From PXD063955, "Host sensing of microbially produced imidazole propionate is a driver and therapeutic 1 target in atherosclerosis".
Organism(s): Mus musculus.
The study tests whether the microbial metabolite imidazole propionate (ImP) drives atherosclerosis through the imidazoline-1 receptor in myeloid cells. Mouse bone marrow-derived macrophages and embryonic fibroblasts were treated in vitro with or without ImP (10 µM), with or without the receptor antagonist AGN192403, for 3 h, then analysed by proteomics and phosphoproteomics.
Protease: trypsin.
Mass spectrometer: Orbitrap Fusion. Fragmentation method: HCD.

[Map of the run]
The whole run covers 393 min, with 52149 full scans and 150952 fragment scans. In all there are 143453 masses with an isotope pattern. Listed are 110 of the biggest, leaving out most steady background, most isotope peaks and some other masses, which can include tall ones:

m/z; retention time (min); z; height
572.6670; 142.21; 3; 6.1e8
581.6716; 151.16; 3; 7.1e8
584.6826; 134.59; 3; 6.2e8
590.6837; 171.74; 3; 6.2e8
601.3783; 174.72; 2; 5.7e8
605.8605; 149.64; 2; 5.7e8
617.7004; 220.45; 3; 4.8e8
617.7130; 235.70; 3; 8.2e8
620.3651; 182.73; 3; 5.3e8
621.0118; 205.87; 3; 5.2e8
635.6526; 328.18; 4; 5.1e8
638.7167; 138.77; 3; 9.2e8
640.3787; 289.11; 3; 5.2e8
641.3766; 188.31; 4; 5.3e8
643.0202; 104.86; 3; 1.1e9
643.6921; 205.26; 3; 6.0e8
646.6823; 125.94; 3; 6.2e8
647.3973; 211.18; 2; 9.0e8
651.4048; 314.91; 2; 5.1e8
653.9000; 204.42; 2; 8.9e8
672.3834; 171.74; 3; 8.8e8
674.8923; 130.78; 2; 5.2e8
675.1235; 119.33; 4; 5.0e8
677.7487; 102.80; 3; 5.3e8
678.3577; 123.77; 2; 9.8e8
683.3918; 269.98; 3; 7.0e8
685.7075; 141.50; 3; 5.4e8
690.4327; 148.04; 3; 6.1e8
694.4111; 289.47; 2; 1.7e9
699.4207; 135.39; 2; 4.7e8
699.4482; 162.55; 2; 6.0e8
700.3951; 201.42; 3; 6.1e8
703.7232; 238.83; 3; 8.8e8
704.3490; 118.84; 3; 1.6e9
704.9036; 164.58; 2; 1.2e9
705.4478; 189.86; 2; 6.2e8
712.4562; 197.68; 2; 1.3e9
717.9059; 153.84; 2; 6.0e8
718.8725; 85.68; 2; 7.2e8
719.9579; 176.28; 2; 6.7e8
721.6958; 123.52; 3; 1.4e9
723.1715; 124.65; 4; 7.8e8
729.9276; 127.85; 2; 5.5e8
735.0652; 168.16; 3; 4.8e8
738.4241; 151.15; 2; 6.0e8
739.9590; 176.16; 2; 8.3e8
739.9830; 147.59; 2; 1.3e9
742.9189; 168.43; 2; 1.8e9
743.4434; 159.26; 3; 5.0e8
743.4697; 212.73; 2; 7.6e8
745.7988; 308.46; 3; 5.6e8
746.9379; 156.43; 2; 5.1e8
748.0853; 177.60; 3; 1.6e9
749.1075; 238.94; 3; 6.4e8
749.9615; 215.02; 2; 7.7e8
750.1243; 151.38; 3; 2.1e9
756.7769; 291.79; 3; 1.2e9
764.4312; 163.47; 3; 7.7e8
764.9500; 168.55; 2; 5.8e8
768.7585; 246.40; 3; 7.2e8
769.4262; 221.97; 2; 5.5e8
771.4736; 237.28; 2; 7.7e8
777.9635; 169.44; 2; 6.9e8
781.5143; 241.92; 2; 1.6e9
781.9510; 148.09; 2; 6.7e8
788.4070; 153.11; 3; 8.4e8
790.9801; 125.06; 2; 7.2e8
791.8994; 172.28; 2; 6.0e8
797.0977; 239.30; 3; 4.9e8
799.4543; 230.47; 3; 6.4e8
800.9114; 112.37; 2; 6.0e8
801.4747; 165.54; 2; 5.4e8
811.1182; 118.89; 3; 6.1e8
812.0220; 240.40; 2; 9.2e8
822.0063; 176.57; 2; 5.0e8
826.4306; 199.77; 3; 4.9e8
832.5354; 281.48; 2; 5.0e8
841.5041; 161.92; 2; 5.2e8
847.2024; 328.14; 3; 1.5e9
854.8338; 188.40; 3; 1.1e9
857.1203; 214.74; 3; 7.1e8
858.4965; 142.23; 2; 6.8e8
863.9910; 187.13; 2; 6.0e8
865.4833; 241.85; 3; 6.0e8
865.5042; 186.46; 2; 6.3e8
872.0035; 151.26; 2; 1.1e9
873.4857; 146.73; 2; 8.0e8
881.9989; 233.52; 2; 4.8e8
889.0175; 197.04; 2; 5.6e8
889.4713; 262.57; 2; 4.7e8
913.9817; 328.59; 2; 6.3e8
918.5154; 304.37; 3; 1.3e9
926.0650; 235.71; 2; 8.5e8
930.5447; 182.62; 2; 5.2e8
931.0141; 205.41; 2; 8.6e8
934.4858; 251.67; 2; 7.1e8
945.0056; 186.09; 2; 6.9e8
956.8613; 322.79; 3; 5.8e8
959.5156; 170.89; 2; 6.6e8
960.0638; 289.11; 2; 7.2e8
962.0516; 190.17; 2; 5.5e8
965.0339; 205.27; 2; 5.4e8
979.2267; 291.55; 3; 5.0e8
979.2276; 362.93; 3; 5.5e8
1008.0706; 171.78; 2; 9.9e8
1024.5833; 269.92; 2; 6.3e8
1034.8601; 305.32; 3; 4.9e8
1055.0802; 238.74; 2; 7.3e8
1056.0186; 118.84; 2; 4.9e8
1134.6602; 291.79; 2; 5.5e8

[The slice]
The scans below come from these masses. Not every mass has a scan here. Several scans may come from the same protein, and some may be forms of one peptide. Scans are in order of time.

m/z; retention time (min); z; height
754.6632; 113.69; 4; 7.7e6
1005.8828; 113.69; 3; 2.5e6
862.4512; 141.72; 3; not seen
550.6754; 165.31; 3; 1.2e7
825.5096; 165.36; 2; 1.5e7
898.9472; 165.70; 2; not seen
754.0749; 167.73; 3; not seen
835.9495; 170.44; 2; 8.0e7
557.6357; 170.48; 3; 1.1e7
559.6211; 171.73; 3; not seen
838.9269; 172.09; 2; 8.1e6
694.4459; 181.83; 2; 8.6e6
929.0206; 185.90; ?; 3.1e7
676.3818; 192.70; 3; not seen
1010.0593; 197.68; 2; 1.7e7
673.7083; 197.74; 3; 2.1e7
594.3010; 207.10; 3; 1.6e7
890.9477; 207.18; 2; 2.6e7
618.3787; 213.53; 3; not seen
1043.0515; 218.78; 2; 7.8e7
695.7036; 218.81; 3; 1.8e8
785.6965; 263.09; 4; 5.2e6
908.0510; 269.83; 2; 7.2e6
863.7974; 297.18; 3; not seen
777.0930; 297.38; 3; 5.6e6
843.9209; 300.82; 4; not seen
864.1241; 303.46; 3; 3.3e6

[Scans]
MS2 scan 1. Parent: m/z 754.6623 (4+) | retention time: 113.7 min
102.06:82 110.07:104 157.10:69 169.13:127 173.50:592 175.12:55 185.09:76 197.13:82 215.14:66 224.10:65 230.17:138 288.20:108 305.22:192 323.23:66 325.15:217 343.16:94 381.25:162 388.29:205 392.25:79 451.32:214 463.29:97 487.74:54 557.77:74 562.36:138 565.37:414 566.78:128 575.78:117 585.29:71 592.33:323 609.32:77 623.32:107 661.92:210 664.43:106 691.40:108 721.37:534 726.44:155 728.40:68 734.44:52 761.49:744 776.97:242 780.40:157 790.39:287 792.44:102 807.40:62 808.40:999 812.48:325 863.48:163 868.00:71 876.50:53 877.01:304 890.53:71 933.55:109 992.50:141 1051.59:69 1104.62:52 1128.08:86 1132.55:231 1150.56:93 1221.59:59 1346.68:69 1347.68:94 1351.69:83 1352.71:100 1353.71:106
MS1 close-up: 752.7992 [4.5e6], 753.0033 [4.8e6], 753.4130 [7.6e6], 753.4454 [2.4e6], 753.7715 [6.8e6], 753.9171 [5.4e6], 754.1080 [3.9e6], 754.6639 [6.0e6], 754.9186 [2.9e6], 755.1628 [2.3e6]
Ion assignments:
  451.32 y_1
  565.37 y_2
  664.43 y_3
  761.49 y_4
  381.25 y_4 2+
  890.53 y_5
  661.92 y_6 2+
  726.44 y_7 2+
  776.97 y_8 2+
  812.48 y_9 2+
  877.01 y_10 2+
  933.55 y_11 2+
  1104.62 y_15 2+
  392.25 b_1
  463.29 b_2
  592.33 b_3
  721.37 b_4
  808.40 b_5
  1150.56 b_9
  1128.08 b_16 2+
  868.00 y_10-H2O 2+
  790.39 b_5-H2O
  1132.55 b_9-H2O
  157.10 int. SP-CO
  169.13 int. PV-CO
  185.09 int. SP
  197.13 int. PV
  215.14 int. TL
  343.16 int. PSGT
  562.36 int. EK[+304.2071]
  585.29 int. PSGTLE
  691.40 int. EK[+304.2071]E
  734.44 int. ATEK[+304.2071]
  792.44 int. TEK[+304.2071]E
  102.06 immonium E
  305.22 cleaved tag
Candidates:
1. [+304.2071]-SAEESPSGTLEATEK[+304.2071]EPVNK[+304.2071] - 99%
Source protein: Zinc finger protein 638 (Znf638, Q61464)

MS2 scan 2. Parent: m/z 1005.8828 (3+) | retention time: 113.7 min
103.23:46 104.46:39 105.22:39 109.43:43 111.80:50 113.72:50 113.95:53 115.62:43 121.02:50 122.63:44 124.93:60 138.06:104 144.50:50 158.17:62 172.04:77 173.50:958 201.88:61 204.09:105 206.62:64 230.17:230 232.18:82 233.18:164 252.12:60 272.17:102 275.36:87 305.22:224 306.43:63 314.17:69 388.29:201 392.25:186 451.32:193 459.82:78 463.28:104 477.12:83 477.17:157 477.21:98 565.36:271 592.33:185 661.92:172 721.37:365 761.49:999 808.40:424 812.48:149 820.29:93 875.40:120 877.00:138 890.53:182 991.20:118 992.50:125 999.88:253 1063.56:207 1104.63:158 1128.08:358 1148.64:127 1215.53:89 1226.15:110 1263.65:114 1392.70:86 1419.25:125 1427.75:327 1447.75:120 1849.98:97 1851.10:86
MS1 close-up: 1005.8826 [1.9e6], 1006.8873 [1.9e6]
The same neutral mass as scan 1, in a different charge state and at about the same time. The peaks in common include scan 1's y_1, y_2, y_4, y_5, y_6 2+, y_9 2+, y_10 2+ and y_15 2+.
Ion assignments:
  451.32 y_1
  565.36 y_2
  761.49 y_4
  890.53 y_5
  661.92 y_6 2+
  812.48 y_9 2+
  877.00 y_10 2+
  1104.63 y_15 2+
  392.25 b_1
  463.28 b_2
  592.33 b_3
  721.37 b_4
  808.40 b_5
  1263.65 b_10
  1063.56 b_15 2+
  1128.08 b_16 2+
  1226.15 b_18 2+
  999.88 precursor-H2O 3+
  314.17 int. LEA
  305.22 cleaved tag
Candidates:
1. [+304.2071]-SAEESPSGTLEATEK[+304.2071]EPVNK[+304.2071] - 99%
Source protein: Zinc finger protein 638 (Znf638, Q61464)

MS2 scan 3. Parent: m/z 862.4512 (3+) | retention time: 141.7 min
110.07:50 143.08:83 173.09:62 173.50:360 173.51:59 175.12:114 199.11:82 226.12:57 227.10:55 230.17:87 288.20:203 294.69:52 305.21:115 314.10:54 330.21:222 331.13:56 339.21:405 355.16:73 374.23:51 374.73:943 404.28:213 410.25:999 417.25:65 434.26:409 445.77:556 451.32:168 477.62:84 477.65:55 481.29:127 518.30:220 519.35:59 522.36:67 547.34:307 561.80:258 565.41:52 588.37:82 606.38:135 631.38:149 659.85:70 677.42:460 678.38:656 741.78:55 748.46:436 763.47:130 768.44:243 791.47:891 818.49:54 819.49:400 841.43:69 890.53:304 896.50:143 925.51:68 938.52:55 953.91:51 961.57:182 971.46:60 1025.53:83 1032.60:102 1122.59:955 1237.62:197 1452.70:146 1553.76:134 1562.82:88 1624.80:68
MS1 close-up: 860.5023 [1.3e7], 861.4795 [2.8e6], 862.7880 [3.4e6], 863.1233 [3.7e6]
Ion assignments:
  175.12 y_1
  288.20 y_2
  417.25 y_3
  518.30 y_4
  631.38 y_5
  768.44 y_6
  896.50 y_7
  1025.53 y_8
  1122.59 y_9
  561.80 y_9 2+
  1237.62 y_10
  1452.70 y_12
  1553.76 y_13
  1624.80 y_14
  404.28 b_1
  606.38 b_3
  677.42 b_4
  748.46 b_5
  819.49 b_6
  890.53 b_7
  961.57 b_8
  1032.60 b_9
  588.37 b_3-H2O
  143.08 int. AA
  173.09 int. TA
  199.11 int. PE-CO
  227.10 int. PE
  331.13 int. SQD
  355.16 int. PEQ
  110.07 immonium H
  305.21 cleaved tag
Candidates:
1. [+304.2071]-VTTAAAAAATSQDPEQHLTELR - 90%
Source protein: COP9 signalosome complex subunit 7a (Cops7a, Q9CZ04)

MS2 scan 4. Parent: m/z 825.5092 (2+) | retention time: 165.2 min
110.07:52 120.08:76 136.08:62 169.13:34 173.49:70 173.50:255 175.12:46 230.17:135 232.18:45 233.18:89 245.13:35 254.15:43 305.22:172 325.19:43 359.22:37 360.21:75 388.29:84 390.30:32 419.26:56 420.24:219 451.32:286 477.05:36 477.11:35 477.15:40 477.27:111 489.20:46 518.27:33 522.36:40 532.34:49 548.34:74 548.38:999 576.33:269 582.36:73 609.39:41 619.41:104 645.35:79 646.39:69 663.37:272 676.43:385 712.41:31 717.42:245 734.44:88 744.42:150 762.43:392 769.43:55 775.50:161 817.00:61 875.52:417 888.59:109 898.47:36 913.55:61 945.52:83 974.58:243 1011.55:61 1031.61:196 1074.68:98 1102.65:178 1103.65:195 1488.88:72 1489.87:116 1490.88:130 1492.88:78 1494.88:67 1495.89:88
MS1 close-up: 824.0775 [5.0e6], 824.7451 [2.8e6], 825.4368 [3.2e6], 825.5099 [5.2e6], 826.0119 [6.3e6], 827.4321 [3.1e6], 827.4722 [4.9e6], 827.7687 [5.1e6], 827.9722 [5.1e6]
Ion assignments:
  451.32 y_1
  548.38 y_2
  619.41 y_3
  676.43 y_4
  775.50 y_5
  888.59 y_6
  420.24 b_1
  477.27 b_2
  576.33 b_3
  663.37 b_4
  762.43 b_5
  875.52 b_6
  974.58 b_7
  1031.61 b_8
  1102.65 b_9
  645.35 b_4-H2O
  744.42 b_5-H2O
  548.34 a_3
  734.44 a_5
  817.00 precursor-NH3 2+
  325.19 int. VGAP
  305.22 cleaved tag
  1103.65 b_9 isotope
Candidates:
1. [+304.2071]-DGVSVLVGAPK[+304.2071] - 99%
Source protein: Integrin alpha-5 (Itga5, P11688)

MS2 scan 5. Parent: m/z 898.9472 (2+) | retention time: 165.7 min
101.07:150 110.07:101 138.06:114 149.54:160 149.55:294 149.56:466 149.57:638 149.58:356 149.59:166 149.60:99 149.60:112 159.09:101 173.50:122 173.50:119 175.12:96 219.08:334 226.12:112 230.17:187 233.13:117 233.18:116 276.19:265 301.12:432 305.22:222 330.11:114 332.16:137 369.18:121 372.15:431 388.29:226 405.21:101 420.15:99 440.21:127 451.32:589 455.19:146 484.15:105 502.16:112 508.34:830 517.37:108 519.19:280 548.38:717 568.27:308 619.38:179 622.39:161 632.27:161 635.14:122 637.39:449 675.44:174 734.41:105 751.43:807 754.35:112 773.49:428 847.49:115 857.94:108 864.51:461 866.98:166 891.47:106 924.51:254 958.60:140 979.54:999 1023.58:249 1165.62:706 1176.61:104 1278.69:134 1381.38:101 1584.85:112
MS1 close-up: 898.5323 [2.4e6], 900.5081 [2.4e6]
Ion assignments:
  451.32 y_1
  508.34 y_2
  637.39 y_3
  751.43 y_4
  864.51 y_5
  979.54 y_6
  1165.62 y_7
  1278.69 y_8
  301.12 b_3
  372.15 b_4
  519.19 b_5
  632.27 b_6
  619.38 y_3-H2O
  734.41 y_4-NH3
  847.49 y_5-NH3
  455.19 b_5-CH4SO
  502.16 b_5-NH3
  568.27 b_6-CH4SO
  754.35 b_7-CH4SO
  219.08 int. AM[+15.9949]
  332.16 int. AM[+15.9949]L
  101.07 immonium Q
  159.09 immonium W
  305.22 cleaved tag
Candidates:
1. DGQAM[+15.9949]LWDLNEGK[+304.2071] - 99%
Source protein: Small ribosomal subunit protein RACK1 (Rack1, P68040)

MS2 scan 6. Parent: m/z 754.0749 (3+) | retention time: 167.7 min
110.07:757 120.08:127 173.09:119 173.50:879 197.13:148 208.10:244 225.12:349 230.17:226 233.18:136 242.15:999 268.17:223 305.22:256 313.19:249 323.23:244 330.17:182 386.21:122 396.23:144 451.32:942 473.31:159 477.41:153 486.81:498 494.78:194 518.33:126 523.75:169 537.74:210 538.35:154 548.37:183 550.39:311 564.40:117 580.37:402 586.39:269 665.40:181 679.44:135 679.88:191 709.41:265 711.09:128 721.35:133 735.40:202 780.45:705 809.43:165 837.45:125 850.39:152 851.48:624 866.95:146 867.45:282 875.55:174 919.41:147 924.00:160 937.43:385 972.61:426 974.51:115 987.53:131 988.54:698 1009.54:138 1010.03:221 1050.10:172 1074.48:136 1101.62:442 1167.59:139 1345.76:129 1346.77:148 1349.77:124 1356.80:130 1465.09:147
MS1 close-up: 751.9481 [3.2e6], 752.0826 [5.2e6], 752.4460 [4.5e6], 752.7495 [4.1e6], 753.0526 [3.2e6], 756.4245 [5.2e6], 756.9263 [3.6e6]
Ion assignments:
  451.32 y_1
  550.39 y_2
  679.44 y_3
  875.55 y_5
  972.61 y_6
  486.81 y_6 2+
  721.35 b_3
  850.39 b_4
  937.43 b_5
  1074.48 b_6
  537.74 b_6 2+
  919.41 b_5-H2O
  110.07 immonium H
  305.22 cleaved tag
Candidates:
1. [+304.2071]-WDDESHITPPVEVK[+304.2071] - 99%
Source protein: Zinc finger protein 638 (Znf638, Q61464)

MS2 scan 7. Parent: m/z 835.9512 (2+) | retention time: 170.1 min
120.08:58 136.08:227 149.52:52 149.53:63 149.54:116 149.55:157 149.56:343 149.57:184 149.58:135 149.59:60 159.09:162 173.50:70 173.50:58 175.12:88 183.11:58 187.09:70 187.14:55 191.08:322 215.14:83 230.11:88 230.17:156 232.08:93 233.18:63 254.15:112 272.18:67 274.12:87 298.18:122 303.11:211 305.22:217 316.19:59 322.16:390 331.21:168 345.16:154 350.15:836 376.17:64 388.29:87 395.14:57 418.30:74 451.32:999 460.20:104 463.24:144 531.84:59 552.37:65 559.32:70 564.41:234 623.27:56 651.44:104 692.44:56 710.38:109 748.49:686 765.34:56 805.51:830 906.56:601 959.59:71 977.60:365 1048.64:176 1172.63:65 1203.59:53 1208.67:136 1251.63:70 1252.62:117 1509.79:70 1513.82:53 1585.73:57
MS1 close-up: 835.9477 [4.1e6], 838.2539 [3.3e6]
Ion assignments:
  451.32 y_1
  564.41 y_2
  651.44 y_3
  748.49 y_4
  805.51 y_5
  906.56 y_6
  977.60 y_7
  1048.64 y_8
  1208.67 y_9
  350.15 b_2
  463.24 b_3
  623.27 b_4
  765.34 b_6
  959.59 y_7-H2O
  322.16 a_2
  230.11 int. ATG
  232.08 int. C[+57.0215]A
  274.12 int. LC[+57.0215]
  298.18 int. PSI
  303.11 int. C[+57.0215]AA
  345.16 int. LC[+57.0215]A
  460.20 int. WLC[+57.0215]
  136.08 immonium Y
  159.09 immonium W
  305.22 cleaved tag
Candidates:
1. YWLC[+57.0215]AATGPSIK[+304.2071] - 99%
Source protein: Small ribosomal subunit protein RACK1 (Rack1, P68040)

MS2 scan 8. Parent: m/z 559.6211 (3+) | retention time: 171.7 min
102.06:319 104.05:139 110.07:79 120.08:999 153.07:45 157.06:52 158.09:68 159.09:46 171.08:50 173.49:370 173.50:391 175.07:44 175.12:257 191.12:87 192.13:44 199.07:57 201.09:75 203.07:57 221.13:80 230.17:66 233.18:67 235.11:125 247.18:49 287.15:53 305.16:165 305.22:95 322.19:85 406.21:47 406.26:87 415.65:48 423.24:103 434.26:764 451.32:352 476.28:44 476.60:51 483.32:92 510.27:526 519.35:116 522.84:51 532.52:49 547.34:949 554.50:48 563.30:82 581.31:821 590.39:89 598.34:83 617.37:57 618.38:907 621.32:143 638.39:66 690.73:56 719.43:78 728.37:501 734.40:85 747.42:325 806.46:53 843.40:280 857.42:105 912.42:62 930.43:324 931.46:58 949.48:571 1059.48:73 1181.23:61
Ion assignments:
  175.12 y_1
  322.19 y_2
  423.24 y_3
  510.27 y_4
  581.31 y_5
  728.37 y_6
  843.40 y_7
  930.43 y_8
  1059.48 y_9
  434.26 b_1
  547.34 b_2
  618.38 b_3
  747.42 b_4
  949.48 b_6
  158.09 y_1-NH3
  305.16 y_2-NH3
  406.21 y_3-NH3
  563.30 y_5-H2O
  912.42 y_8-H2O
  406.26 a_1
  519.35 a_2
  590.39 a_3
  719.43 a_4
  175.07 int. SD-CO
  201.09 int. AE
  203.07 int. SD
  102.06 immonium E
  120.08 immonium F
  305.22 cleaved tag
Candidates:
1. [+304.2071]-ELAESDFASTFR - 99%
Source protein: COP9 signalosome complex subunit 7a (Cops7a, Q9CZ04)

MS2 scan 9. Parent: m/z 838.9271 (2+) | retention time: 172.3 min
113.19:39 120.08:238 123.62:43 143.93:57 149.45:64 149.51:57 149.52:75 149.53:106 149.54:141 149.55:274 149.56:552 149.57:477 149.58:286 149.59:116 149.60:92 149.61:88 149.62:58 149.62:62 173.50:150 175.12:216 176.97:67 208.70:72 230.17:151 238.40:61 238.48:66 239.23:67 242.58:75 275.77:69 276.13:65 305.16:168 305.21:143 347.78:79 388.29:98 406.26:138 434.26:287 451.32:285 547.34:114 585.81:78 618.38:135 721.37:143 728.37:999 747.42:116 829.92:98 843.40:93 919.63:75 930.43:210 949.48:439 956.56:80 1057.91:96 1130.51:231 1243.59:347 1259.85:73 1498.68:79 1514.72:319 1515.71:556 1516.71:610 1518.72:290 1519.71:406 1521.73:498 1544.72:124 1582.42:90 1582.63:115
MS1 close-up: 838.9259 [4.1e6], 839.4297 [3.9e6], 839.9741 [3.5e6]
The same neutral mass as scan 8, at another charge. Recurring here: scan 8's b_2, b_3, b_4, b_6, y_1, y_6, y_7 and y_8.
Ion assignments:
  175.12 y_1
  728.37 y_6
  843.40 y_7
  930.43 y_8
  1130.51 y_10
  1243.59 y_11
  434.26 b_1
  547.34 b_2
  618.38 b_3
  747.42 b_4
  949.48 b_6
  305.16 y_2-NH3
  406.26 a_1
  829.92 precursor-H2O 2+
  120.08 immonium F
  305.21 cleaved tag
Candidates:
1. [+304.2071]-ELAESDFASTFR - 99%
Source protein: COP9 signalosome complex subunit 7a (Cops7a, Q9CZ04)

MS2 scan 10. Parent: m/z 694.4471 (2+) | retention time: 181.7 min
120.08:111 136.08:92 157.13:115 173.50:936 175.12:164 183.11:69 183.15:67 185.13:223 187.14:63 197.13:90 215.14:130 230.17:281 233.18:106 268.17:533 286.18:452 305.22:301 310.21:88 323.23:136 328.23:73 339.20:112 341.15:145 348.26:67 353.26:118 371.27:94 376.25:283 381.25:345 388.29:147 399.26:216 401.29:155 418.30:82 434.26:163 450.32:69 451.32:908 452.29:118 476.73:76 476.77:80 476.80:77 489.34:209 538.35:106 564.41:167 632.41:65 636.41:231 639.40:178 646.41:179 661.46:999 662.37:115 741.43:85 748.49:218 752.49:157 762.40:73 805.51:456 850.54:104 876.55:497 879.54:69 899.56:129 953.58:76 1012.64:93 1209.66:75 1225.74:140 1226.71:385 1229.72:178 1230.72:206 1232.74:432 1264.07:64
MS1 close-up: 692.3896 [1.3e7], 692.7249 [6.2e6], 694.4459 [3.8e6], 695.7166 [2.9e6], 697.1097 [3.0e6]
Ion assignments:
  451.32 y_1
  538.35 y_2
  639.40 y_3
  752.49 y_4
  899.56 y_5
  1012.64 y_6
  376.25 b_1
  489.34 b_2
  636.41 b_3
  850.54 b_5
  348.26 a_1
  120.08 immonium F
  305.22 cleaved tag
Candidates:
1. [+304.2071]-ALFLTSK[+304.2071] - 99%
Source protein: Integrin alpha-5 (Itga5, P11688)

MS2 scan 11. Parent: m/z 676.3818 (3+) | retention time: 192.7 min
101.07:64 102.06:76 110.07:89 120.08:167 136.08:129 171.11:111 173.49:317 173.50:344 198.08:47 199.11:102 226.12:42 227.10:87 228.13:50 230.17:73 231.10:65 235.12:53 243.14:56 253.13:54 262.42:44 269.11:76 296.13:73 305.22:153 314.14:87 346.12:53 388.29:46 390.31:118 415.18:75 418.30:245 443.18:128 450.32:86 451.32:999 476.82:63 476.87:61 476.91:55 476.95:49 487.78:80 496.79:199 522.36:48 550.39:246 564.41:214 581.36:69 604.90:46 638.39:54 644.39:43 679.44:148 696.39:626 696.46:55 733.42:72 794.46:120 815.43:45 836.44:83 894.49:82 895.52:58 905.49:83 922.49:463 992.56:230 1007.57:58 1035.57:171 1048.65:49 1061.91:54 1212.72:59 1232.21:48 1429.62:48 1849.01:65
Ion assignments:
  451.32 y_1
  550.39 y_2
  679.44 y_3
  794.46 y_4
  895.52 y_5
  992.56 y_6
  496.79 y_6 2+
  418.30 b_1
  581.36 b_2
  696.39 b_3
  922.49 b_5
  1035.57 b_6
  487.78 y_6-H2O 2+
  390.31 a_1
  894.49 a_5
  171.11 int. PT-CO
  199.11 int. PT
  227.10 int. PE
  243.14 int. EI
  296.13 int. PTD-H2O
  314.14 int. PTD
  346.12 int. TDE
  443.18 int. PTDE
  102.06 immonium E
  136.08 immonium Y
  305.22 cleaved tag
Candidates:
1. [+304.2071]-IYDPEIPTDEVK[+304.2071] - 99%
Source protein: Zinc finger protein 638 (Znf638, Q61464)

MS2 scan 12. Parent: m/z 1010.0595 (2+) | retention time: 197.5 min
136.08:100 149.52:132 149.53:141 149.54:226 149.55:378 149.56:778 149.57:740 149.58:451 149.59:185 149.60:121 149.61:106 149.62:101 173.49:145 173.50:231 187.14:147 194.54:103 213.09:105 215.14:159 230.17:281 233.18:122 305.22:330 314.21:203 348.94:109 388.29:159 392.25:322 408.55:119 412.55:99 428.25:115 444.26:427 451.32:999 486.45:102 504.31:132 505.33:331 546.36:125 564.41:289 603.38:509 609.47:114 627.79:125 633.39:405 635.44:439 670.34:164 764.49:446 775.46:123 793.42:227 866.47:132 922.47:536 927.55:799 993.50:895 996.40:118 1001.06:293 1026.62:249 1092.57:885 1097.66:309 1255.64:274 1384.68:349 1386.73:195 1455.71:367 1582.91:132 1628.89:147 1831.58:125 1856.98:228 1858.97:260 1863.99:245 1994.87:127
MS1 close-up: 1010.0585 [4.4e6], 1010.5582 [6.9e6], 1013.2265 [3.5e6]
Ion assignments:
  451.32 y_1
  564.41 y_2
  635.44 y_3
  764.49 y_4
  927.55 y_5
  1026.62 y_6
  1097.66 y_7
  1386.73 y_9
  392.25 b_1
  505.33 b_2
  633.39 b_3
  793.42 b_4
  922.47 b_5
  993.50 b_6
  1092.57 b_7
  1255.64 b_8
  1384.68 b_9
  1455.71 b_10
  1001.06 precursor-H2O 2+
  136.08 immonium Y
  305.22 cleaved tag
Candidates:
1. [+304.2071]-SLQC[+57.0215]EAVYEALK[+304.2071] - 99%
Source protein: Integrin alpha-5 (Itga5, P11688)

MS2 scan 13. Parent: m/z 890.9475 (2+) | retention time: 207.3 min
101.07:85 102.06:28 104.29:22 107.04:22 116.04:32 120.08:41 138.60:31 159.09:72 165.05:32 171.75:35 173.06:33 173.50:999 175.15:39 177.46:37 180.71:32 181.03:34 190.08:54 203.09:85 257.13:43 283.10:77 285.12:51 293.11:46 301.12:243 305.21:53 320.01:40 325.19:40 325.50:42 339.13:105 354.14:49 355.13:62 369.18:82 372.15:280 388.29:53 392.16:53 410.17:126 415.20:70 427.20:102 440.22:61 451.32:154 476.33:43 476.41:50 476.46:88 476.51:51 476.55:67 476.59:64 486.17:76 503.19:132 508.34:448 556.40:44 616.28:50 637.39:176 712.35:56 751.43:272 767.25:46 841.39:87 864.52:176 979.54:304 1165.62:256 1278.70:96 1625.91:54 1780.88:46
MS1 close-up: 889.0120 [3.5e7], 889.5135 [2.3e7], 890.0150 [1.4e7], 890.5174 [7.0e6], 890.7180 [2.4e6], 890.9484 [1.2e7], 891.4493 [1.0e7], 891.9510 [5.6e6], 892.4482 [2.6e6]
Relative to scan 5, the neutral mass is about 16.00 Da lighter. Recurring here: that scan's y_1, y_2, y_3, y_4, y_5, y_6, y_7 and y_8. Shifted by that mass: that scan's b_5 to 503.19, b_6 to 616.28.
Ion assignments:
  451.32 y_1
  508.34 y_2
  637.39 y_3
  751.43 y_4
  864.52 y_5
  979.54 y_6
  1165.62 y_7
  1278.70 y_8
  173.06 b_2
  301.12 b_3
  372.15 b_4
  503.19 b_5
  616.28 b_6
  283.10 b_3-H2O
  354.14 b_4-H2O
  355.13 b_4-NH3
  486.17 b_5-NH3
  203.09 int. AM
  257.13 int. GQA
  415.20 int. LWD
  101.07 immonium Q
  102.06 immonium E
  159.09 immonium W
  305.21 cleaved tag
Candidates:
1. DGQAMLWDLNEGK[+304.2071] - 99%
Source protein: Small ribosomal subunit protein RACK1 (Rack1, P68040)

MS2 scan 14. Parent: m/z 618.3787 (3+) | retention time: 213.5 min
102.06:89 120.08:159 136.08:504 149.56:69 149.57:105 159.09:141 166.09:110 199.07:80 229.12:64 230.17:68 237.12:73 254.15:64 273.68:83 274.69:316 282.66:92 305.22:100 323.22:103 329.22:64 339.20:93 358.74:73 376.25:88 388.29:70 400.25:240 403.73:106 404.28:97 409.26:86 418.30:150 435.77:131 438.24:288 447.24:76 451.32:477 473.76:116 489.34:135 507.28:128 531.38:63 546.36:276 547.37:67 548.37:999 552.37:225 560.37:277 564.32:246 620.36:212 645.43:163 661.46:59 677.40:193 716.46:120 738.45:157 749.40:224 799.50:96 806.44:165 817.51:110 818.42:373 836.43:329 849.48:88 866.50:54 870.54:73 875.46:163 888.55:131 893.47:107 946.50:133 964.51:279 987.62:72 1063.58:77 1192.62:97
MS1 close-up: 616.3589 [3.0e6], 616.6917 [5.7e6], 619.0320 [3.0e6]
Ion assignments:
  451.32 y_1
  552.37 y_2
  738.45 y_3
  866.50 y_4
  418.30 b_1
  546.36 b_2
  645.43 b_3
  716.46 b_4
  817.51 b_5
  888.55 b_6
  987.62 b_7
  849.48 y_4-NH3
  799.50 b_5-H2O
  870.54 b_6-H2O
  159.09 immonium W
  305.22 cleaved tag
Candidates:
1. [+304.2071]-LQVATAVQWTK[+304.2071] - 99%
Source protein: Integrin alpha-5 (Itga5, P11688)
Likely co-fragmented peptide: [+304.2071]-VC[+57.0215]LESAVELPK[+304.2071] (3+), giving y_2 548.37, b_2 564.32, y_3 661.46, b_3 677.40, b_4 806.44, b_5 893.47, b_6 964.51, b_7 1063.58, b_8 1192.62

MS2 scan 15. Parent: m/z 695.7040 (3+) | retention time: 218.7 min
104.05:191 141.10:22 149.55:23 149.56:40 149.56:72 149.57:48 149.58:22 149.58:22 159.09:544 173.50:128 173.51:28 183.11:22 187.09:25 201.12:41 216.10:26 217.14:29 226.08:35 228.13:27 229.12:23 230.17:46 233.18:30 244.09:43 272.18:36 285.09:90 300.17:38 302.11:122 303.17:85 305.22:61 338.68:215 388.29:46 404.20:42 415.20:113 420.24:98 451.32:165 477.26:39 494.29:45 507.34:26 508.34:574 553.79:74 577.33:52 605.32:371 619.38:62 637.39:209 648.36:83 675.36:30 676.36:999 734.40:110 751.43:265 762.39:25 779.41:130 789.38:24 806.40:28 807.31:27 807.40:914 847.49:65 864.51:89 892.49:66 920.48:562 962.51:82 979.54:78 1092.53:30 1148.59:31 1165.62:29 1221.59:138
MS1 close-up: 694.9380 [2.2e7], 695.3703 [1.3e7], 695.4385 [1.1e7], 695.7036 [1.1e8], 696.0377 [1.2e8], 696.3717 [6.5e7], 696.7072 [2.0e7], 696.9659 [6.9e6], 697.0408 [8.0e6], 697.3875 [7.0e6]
Compared with scan 13, the neutral mass is about 304.21 Da heavier. Shared peaks include scan 13's y_1, y_2, y_3, y_4, y_5, y_6 and y_7. Shifted by that mass: scan 13's b_2 to 477.26, b_3 to 605.32, b_4 to 676.36, b_5 to 807.40, b_6 to 920.48.
Ion assignments:
  451.32 y_1
  508.34 y_2
  637.39 y_3
  751.43 y_4
  864.51 y_5
  979.54 y_6
  1165.62 y_7
  420.24 b_1
  477.26 b_2
  605.32 b_3
  676.36 b_4
  807.40 b_5
  920.48 b_6
  1221.59 b_8
  619.38 y_3-H2O
  734.40 y_4-NH3
  847.49 y_5-NH3
  962.51 y_6-NH3
  1148.59 y_7-NH3
  789.38 b_5-H2O
  577.33 a_3
  648.36 a_4
  779.41 a_5
  892.49 a_6
  201.12 int. DL-CO
  216.10 int. NE-CO
  226.08 int. NE-H2O
  228.13 int. LN
  229.12 int. DL
  244.09 int. NE
  272.18 int. LW-CO
  300.17 int. LW
  302.11 int. WD
  415.20 int. LWD
  104.05 immonium M
  159.09 immonium W
  305.22 cleaved tag
Candidates:
1. [+304.2071]-DGQAMLWDLNEGK[+304.2071] - 99%
Source protein: Small ribosomal subunit protein RACK1 (Rack1, P68040)

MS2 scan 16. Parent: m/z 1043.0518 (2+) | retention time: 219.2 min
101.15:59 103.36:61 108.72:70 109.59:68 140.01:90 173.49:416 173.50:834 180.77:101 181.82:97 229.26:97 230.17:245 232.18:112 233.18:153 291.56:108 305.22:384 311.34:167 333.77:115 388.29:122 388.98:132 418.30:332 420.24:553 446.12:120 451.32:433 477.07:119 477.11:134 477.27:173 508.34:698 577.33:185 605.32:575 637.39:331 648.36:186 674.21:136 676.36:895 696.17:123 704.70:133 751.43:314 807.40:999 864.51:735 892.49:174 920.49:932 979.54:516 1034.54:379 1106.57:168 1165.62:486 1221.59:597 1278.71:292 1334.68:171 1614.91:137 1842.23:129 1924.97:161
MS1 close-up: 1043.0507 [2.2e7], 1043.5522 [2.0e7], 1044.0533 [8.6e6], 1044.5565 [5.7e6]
The same neutral mass as scan 15, at another charge. Recurring here: scan 15's b_8, y_1, y_2, y_3, y_4, y_5, y_6 and y_7.
Ion assignments:
  451.32 y_1
  508.34 y_2
  637.39 y_3
  751.43 y_4
  864.51 y_5
  979.54 y_6
  1165.62 y_7
  1278.71 y_8
  420.24 b_1
  477.27 b_2
  605.32 b_3
  676.36 b_4
  807.40 b_5
  920.49 b_6
  1106.57 b_7
  1221.59 b_8
  1334.68 b_9
  577.33 a_3
  648.36 a_4
  892.49 a_6
  1034.54 precursor-NH3 2+
  305.22 cleaved tag
Candidates:
1. [+304.2071]-DGQAMLWDLNEGK[+304.2071] - 99%
Source protein: Small ribosomal subunit protein RACK1 (Rack1, P68040)

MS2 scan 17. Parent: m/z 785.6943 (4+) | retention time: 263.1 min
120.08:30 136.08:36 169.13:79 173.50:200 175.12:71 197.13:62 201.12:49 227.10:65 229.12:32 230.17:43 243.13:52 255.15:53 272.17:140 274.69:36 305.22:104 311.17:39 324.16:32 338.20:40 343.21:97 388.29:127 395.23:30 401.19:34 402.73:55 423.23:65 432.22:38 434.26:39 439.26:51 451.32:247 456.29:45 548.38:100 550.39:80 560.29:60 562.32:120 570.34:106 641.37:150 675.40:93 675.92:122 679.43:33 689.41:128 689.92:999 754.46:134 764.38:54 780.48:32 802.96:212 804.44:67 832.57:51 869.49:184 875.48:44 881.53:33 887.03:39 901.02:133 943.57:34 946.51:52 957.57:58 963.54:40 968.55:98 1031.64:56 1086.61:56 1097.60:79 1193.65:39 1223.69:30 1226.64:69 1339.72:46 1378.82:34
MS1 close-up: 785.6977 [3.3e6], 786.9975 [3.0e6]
Ion assignments:
  175.12 y_1
  272.17 y_2
  343.21 y_3
  456.29 y_4
  570.34 y_5
  641.37 y_6
  754.46 y_7
  869.49 y_8
  968.55 y_9
  1097.60 y_10
  1226.64 y_11
  1339.72 y_12
  434.26 b_1
  562.32 b_2
  675.40 b_3
  804.44 b_4
  875.48 b_5
  946.51 b_6
  1378.82 b_7
  689.92 b_7 2+
  802.96 b_9 2+
  901.02 b_11 2+
  957.57 b_12 2+
  1086.61 b_14 2+
  1193.65 b_16 2+
  255.15 y_2-NH3
  169.13 int. PV-CO
  197.13 int. PV
  201.12 int. EV-CO
  227.10 int. PE
  229.12 int. EV
  243.13 int. LE
  324.16 int. PEP
  423.23 int. PEPV
  439.26 int. EPVI
  305.22 cleaved tag
Candidates:
1. [+304.2071]-EQLEAAK[+304.2071]PEPVIEEVDLANLAPR - 99%
Source protein: Coiled-coil domain-containing protein 12 (Ccdc12, Q8R344)

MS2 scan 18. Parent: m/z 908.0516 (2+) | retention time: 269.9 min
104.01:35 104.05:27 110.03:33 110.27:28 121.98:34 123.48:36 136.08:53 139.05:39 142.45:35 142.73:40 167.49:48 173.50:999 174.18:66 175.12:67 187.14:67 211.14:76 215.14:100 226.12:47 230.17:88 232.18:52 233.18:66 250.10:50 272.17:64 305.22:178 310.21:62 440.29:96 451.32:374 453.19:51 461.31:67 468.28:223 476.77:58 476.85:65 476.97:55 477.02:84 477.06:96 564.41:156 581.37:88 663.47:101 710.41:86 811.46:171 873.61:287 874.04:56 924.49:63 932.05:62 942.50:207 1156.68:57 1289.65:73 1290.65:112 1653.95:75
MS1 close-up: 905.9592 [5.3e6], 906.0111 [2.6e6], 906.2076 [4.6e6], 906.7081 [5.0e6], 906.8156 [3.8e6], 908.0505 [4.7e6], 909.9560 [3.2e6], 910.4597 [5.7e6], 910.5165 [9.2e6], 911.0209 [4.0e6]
Ion assignments:
  451.32 y_1
  564.41 y_2
  663.47 y_3
  873.61 y_5
  468.28 b_1
  581.37 b_2
  710.41 b_3
  811.46 b_4
  942.50 b_5
  924.49 b_5-H2O
  440.29 a_1
  310.21 int. PLV
  104.05 immonium M
  136.08 immonium Y
  305.22 cleaved tag
Candidates:
1. [+304.2071]-YIETMPLVIK[+304.2071] - 99%
Source protein: Zinc finger protein 638 (Znf638, Q61464)

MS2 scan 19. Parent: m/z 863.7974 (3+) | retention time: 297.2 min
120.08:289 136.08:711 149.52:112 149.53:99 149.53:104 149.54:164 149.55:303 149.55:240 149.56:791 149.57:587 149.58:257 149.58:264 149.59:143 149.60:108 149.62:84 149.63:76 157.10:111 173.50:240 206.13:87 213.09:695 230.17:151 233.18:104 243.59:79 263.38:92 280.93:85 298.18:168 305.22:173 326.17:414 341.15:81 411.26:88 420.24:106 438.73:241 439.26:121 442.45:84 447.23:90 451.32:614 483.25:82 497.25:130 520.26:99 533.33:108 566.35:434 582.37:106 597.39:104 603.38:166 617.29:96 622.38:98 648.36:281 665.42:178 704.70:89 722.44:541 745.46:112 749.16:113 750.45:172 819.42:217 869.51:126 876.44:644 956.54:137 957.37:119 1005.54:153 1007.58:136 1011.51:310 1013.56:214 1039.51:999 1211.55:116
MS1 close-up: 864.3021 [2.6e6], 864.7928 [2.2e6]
Ion assignments:
  451.32 y_1
  566.35 y_2
  665.42 y_3
  722.44 y_4
  869.51 y_5
  956.54 y_6
  1013.56 y_7
  420.24 b_1
  533.33 b_2
  648.36 b_3
  819.42 b_5
  876.44 b_6
  1039.51 b_7
  1011.51 a_7
  326.17 int. PDL
  439.26 int. PDLI
  120.08 immonium F
  136.08 immonium Y
  305.22 cleaved tag
Candidates:
1. [+304.2071]-DLDGNGYPDLIVGSFGVDK[+304.2071] - 99%
Source protein: Integrin alpha-5 (Itga5, P11688)

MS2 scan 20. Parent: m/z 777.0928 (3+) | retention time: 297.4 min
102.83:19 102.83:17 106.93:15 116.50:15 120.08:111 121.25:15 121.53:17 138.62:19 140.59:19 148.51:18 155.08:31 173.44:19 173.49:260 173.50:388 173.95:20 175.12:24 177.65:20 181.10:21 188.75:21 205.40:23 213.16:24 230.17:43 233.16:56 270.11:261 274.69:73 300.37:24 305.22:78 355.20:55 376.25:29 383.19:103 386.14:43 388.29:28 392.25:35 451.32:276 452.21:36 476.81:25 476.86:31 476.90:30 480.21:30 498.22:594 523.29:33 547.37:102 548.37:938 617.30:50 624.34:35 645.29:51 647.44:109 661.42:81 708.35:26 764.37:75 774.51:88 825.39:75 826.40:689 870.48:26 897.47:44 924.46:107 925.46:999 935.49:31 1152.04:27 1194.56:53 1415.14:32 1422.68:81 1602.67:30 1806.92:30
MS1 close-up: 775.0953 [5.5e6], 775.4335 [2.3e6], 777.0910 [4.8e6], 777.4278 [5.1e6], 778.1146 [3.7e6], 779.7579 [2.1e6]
Ion assignments:
  451.32 y_1
  548.37 y_2
  274.69 y_2 2+
  647.44 y_3
  392.25 b_1
  523.29 b_2
  624.34 b_3
  826.40 b_5
  925.46 b_6
  1194.56 b_9
  1422.68 b_11
  897.47 a_6
  155.08 int. PG
  213.16 int. LV
  270.11 int. PGD
  383.19 int. PGDL
  498.22 int. PGDLD
  645.29 int. PGDLDF
  120.08 immonium F
  305.22 cleaved tag
Candidates:
1. [+304.2071]-SMTSDVPGDLDFLVPK[+304.2071] - 99%
Source protein: Zinc finger protein 638 (Znf638, Q61464)

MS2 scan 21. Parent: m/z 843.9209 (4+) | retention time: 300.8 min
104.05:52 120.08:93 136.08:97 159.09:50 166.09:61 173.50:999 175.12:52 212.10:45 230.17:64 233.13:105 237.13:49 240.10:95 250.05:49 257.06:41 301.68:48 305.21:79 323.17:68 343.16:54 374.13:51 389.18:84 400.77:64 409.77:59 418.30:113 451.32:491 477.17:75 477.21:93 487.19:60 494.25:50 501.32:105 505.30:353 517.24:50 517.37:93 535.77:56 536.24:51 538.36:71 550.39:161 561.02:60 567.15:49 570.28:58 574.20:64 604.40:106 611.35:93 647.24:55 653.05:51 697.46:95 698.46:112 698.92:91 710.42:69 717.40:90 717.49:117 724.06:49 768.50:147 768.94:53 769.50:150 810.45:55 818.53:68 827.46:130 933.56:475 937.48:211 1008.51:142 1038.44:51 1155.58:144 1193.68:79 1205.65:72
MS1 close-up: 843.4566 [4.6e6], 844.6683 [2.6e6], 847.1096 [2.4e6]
Ion assignments:
  175.12 y_1
  501.32 y_4
  717.40 y_6
  937.48 y_8
  1008.51 y_9
  1155.58 y_10
  505.30 b_2
  827.46 b_5
  323.17 int. PPQ
  343.16 int. DNL
  120.08 immonium F
  136.08 immonium Y
  159.09 immonium W
  305.21 cleaved tag
Candidates:
1. [+304.2071]-AEPPQC[+57.0215]TSLAWSADGQTLFAGYTDNLVR - 90%
Source protein: Small ribosomal subunit protein RACK1 (Rack1, P68040)

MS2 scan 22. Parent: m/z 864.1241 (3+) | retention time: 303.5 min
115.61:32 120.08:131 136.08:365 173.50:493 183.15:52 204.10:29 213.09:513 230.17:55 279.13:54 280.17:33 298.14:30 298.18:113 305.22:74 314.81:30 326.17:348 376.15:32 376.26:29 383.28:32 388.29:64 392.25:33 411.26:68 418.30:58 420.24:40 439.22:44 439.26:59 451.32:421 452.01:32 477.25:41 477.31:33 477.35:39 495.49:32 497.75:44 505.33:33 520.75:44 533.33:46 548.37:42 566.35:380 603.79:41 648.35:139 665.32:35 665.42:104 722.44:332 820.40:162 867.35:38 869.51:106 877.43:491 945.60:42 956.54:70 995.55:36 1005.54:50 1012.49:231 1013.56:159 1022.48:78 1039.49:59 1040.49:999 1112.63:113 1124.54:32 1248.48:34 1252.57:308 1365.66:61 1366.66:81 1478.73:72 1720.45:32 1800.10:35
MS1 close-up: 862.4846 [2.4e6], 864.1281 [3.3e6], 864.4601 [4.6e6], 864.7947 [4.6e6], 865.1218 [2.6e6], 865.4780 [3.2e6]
Against scan 19, the neutral mass is about 0.98 Da heavier. Shared peaks include scan 19's b_3, y_1, y_2, y_3, y_4, y_5, y_6 and y_7. Shifted by that mass: scan 19's b_5 to 820.40, b_6 to 877.43, b_7 to 1040.49.
Ion assignments:
  451.32 y_1
  566.35 y_2
  665.42 y_3
  722.44 y_4
  869.51 y_5
  956.54 y_6
  1013.56 y_7
  1112.63 y_8
  420.24 b_1
  533.33 b_2
  648.35 b_3
  820.40 b_5
  877.43 b_6
  1040.49 b_7
  1252.57 b_9
  1365.66 b_10
  1478.73 b_11
  995.55 y_7-H2O
  1022.48 b_7-H2O
  392.25 a_1
  505.33 a_2
  1012.49 a_7
  213.09 int. PD
  326.17 int. PDL
  376.15 int. YPD
  439.26 int. PDLI
  120.08 immonium F
  136.08 immonium Y
  305.22 cleaved tag
  1366.66 b_10 isotope
Candidates:
1. [+304.2071]-DLDGN[+0.9840]GYPDLIVGSFGVDK[+304.2071] - 95%
Source protein: Integrin alpha-5 (Itga5, P11688)

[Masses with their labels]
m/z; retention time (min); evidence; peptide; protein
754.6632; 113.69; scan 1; [+304.2071]-SAEESPSGTLEATEK[+304.2071]EPVNK[+304.2071]; Znf638
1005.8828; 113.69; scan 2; [+304.2071]-SAEESPSGTLEATEK[+304.2071]EPVNK[+304.2071]; Znf638
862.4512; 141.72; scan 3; [+304.2071]-VTTAAAAAATSQDPEQHLTELR; Cops7a
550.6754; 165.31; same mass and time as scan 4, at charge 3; [+304.2071]-DGVSVLVGAPK[+304.2071]; Itga5
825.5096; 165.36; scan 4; [+304.2071]-DGVSVLVGAPK[+304.2071]; Itga5
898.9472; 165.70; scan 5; DGQAM[+15.9949]LWDLNEGK[+304.2071]; Rack1
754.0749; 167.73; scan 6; [+304.2071]-WDDESHITPPVEVK[+304.2071]; Znf638
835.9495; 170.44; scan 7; YWLC[+57.0215]AATGPSIK[+304.2071]; Rack1
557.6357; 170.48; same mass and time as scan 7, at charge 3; YWLC[+57.0215]AATGPSIK[+304.2071]; Rack1
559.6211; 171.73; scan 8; [+304.2071]-ELAESDFASTFR; Cops7a
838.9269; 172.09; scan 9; [+304.2071]-ELAESDFASTFR; Cops7a
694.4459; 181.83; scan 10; [+304.2071]-ALFLTSK[+304.2071]; Itga5
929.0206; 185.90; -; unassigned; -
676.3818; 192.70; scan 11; [+304.2071]-IYDPEIPTDEVK[+304.2071]; Znf638
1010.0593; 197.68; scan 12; [+304.2071]-SLQC[+57.0215]EAVYEALK[+304.2071]; Itga5
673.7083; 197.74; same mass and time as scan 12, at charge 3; [+304.2071]-SLQC[+57.0215]EAVYEALK[+304.2071]; Itga5
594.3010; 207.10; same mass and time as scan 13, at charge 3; DGQAMLWDLNEGK[+304.2071]; Rack1
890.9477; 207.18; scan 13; DGQAMLWDLNEGK[+304.2071]; Rack1
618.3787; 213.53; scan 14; [+304.2071]-LQVATAVQWTK[+304.2071]; Itga5
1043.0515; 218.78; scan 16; [+304.2071]-DGQAMLWDLNEGK[+304.2071]; Rack1
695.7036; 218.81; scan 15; [+304.2071]-DGQAMLWDLNEGK[+304.2071]; Rack1
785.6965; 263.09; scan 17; [+304.2071]-EQLEAAK[+304.2071]PEPVIEEVDLANLAPR; Ccdc12
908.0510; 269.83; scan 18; [+304.2071]-YIETMPLVIK[+304.2071]; Znf638
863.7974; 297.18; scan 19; [+304.2071]-DLDGNGYPDLIVGSFGVDK[+304.2071]; Itga5
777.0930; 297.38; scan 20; [+304.2071]-SMTSDVPGDLDFLVPK[+304.2071]; Znf638
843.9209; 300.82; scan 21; [+304.2071]-AEPPQC[+57.0215]TSLAWSADGQTLFAGYTDNLVR; Rack1
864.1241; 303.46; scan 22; [+304.2071]-DLDGN[+0.9840]GYPDLIVGSFGVDK[+304.2071]; Itga5

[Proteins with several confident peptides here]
- Scans 1, 2, 6, 11, 18 and 20: 5 peptides of Zinc finger protein 638 (Znf638, Q61464). These scans cover residues 104-117, 228-239, 731-740, 877-896 and 1892-1907 of its 1960 residues.
- Scans 3, 8 and 9: 2 peptides of COP9 signalosome complex subunit 7a (Cops7a, Q9CZ04). These scans cover residues 54-65 and 222-243 of its 275 residues.
- Scans 4, 10, 12, 14, 19 and 22: 5 peptides of Integrin alpha-5 (Itga5, P11688). These scans cover residues 75-85, 468-486, 563-569, 958-969 and 984-994 of its 1053 residues.
- Scans 5, 7, 13, 15, 16 and 21: 3 peptides of Small ribosomal subunit protein RACK1 (Rack1, P68040). These scans cover residues 213-225, 246-257 and 281-308 of its 317 residues.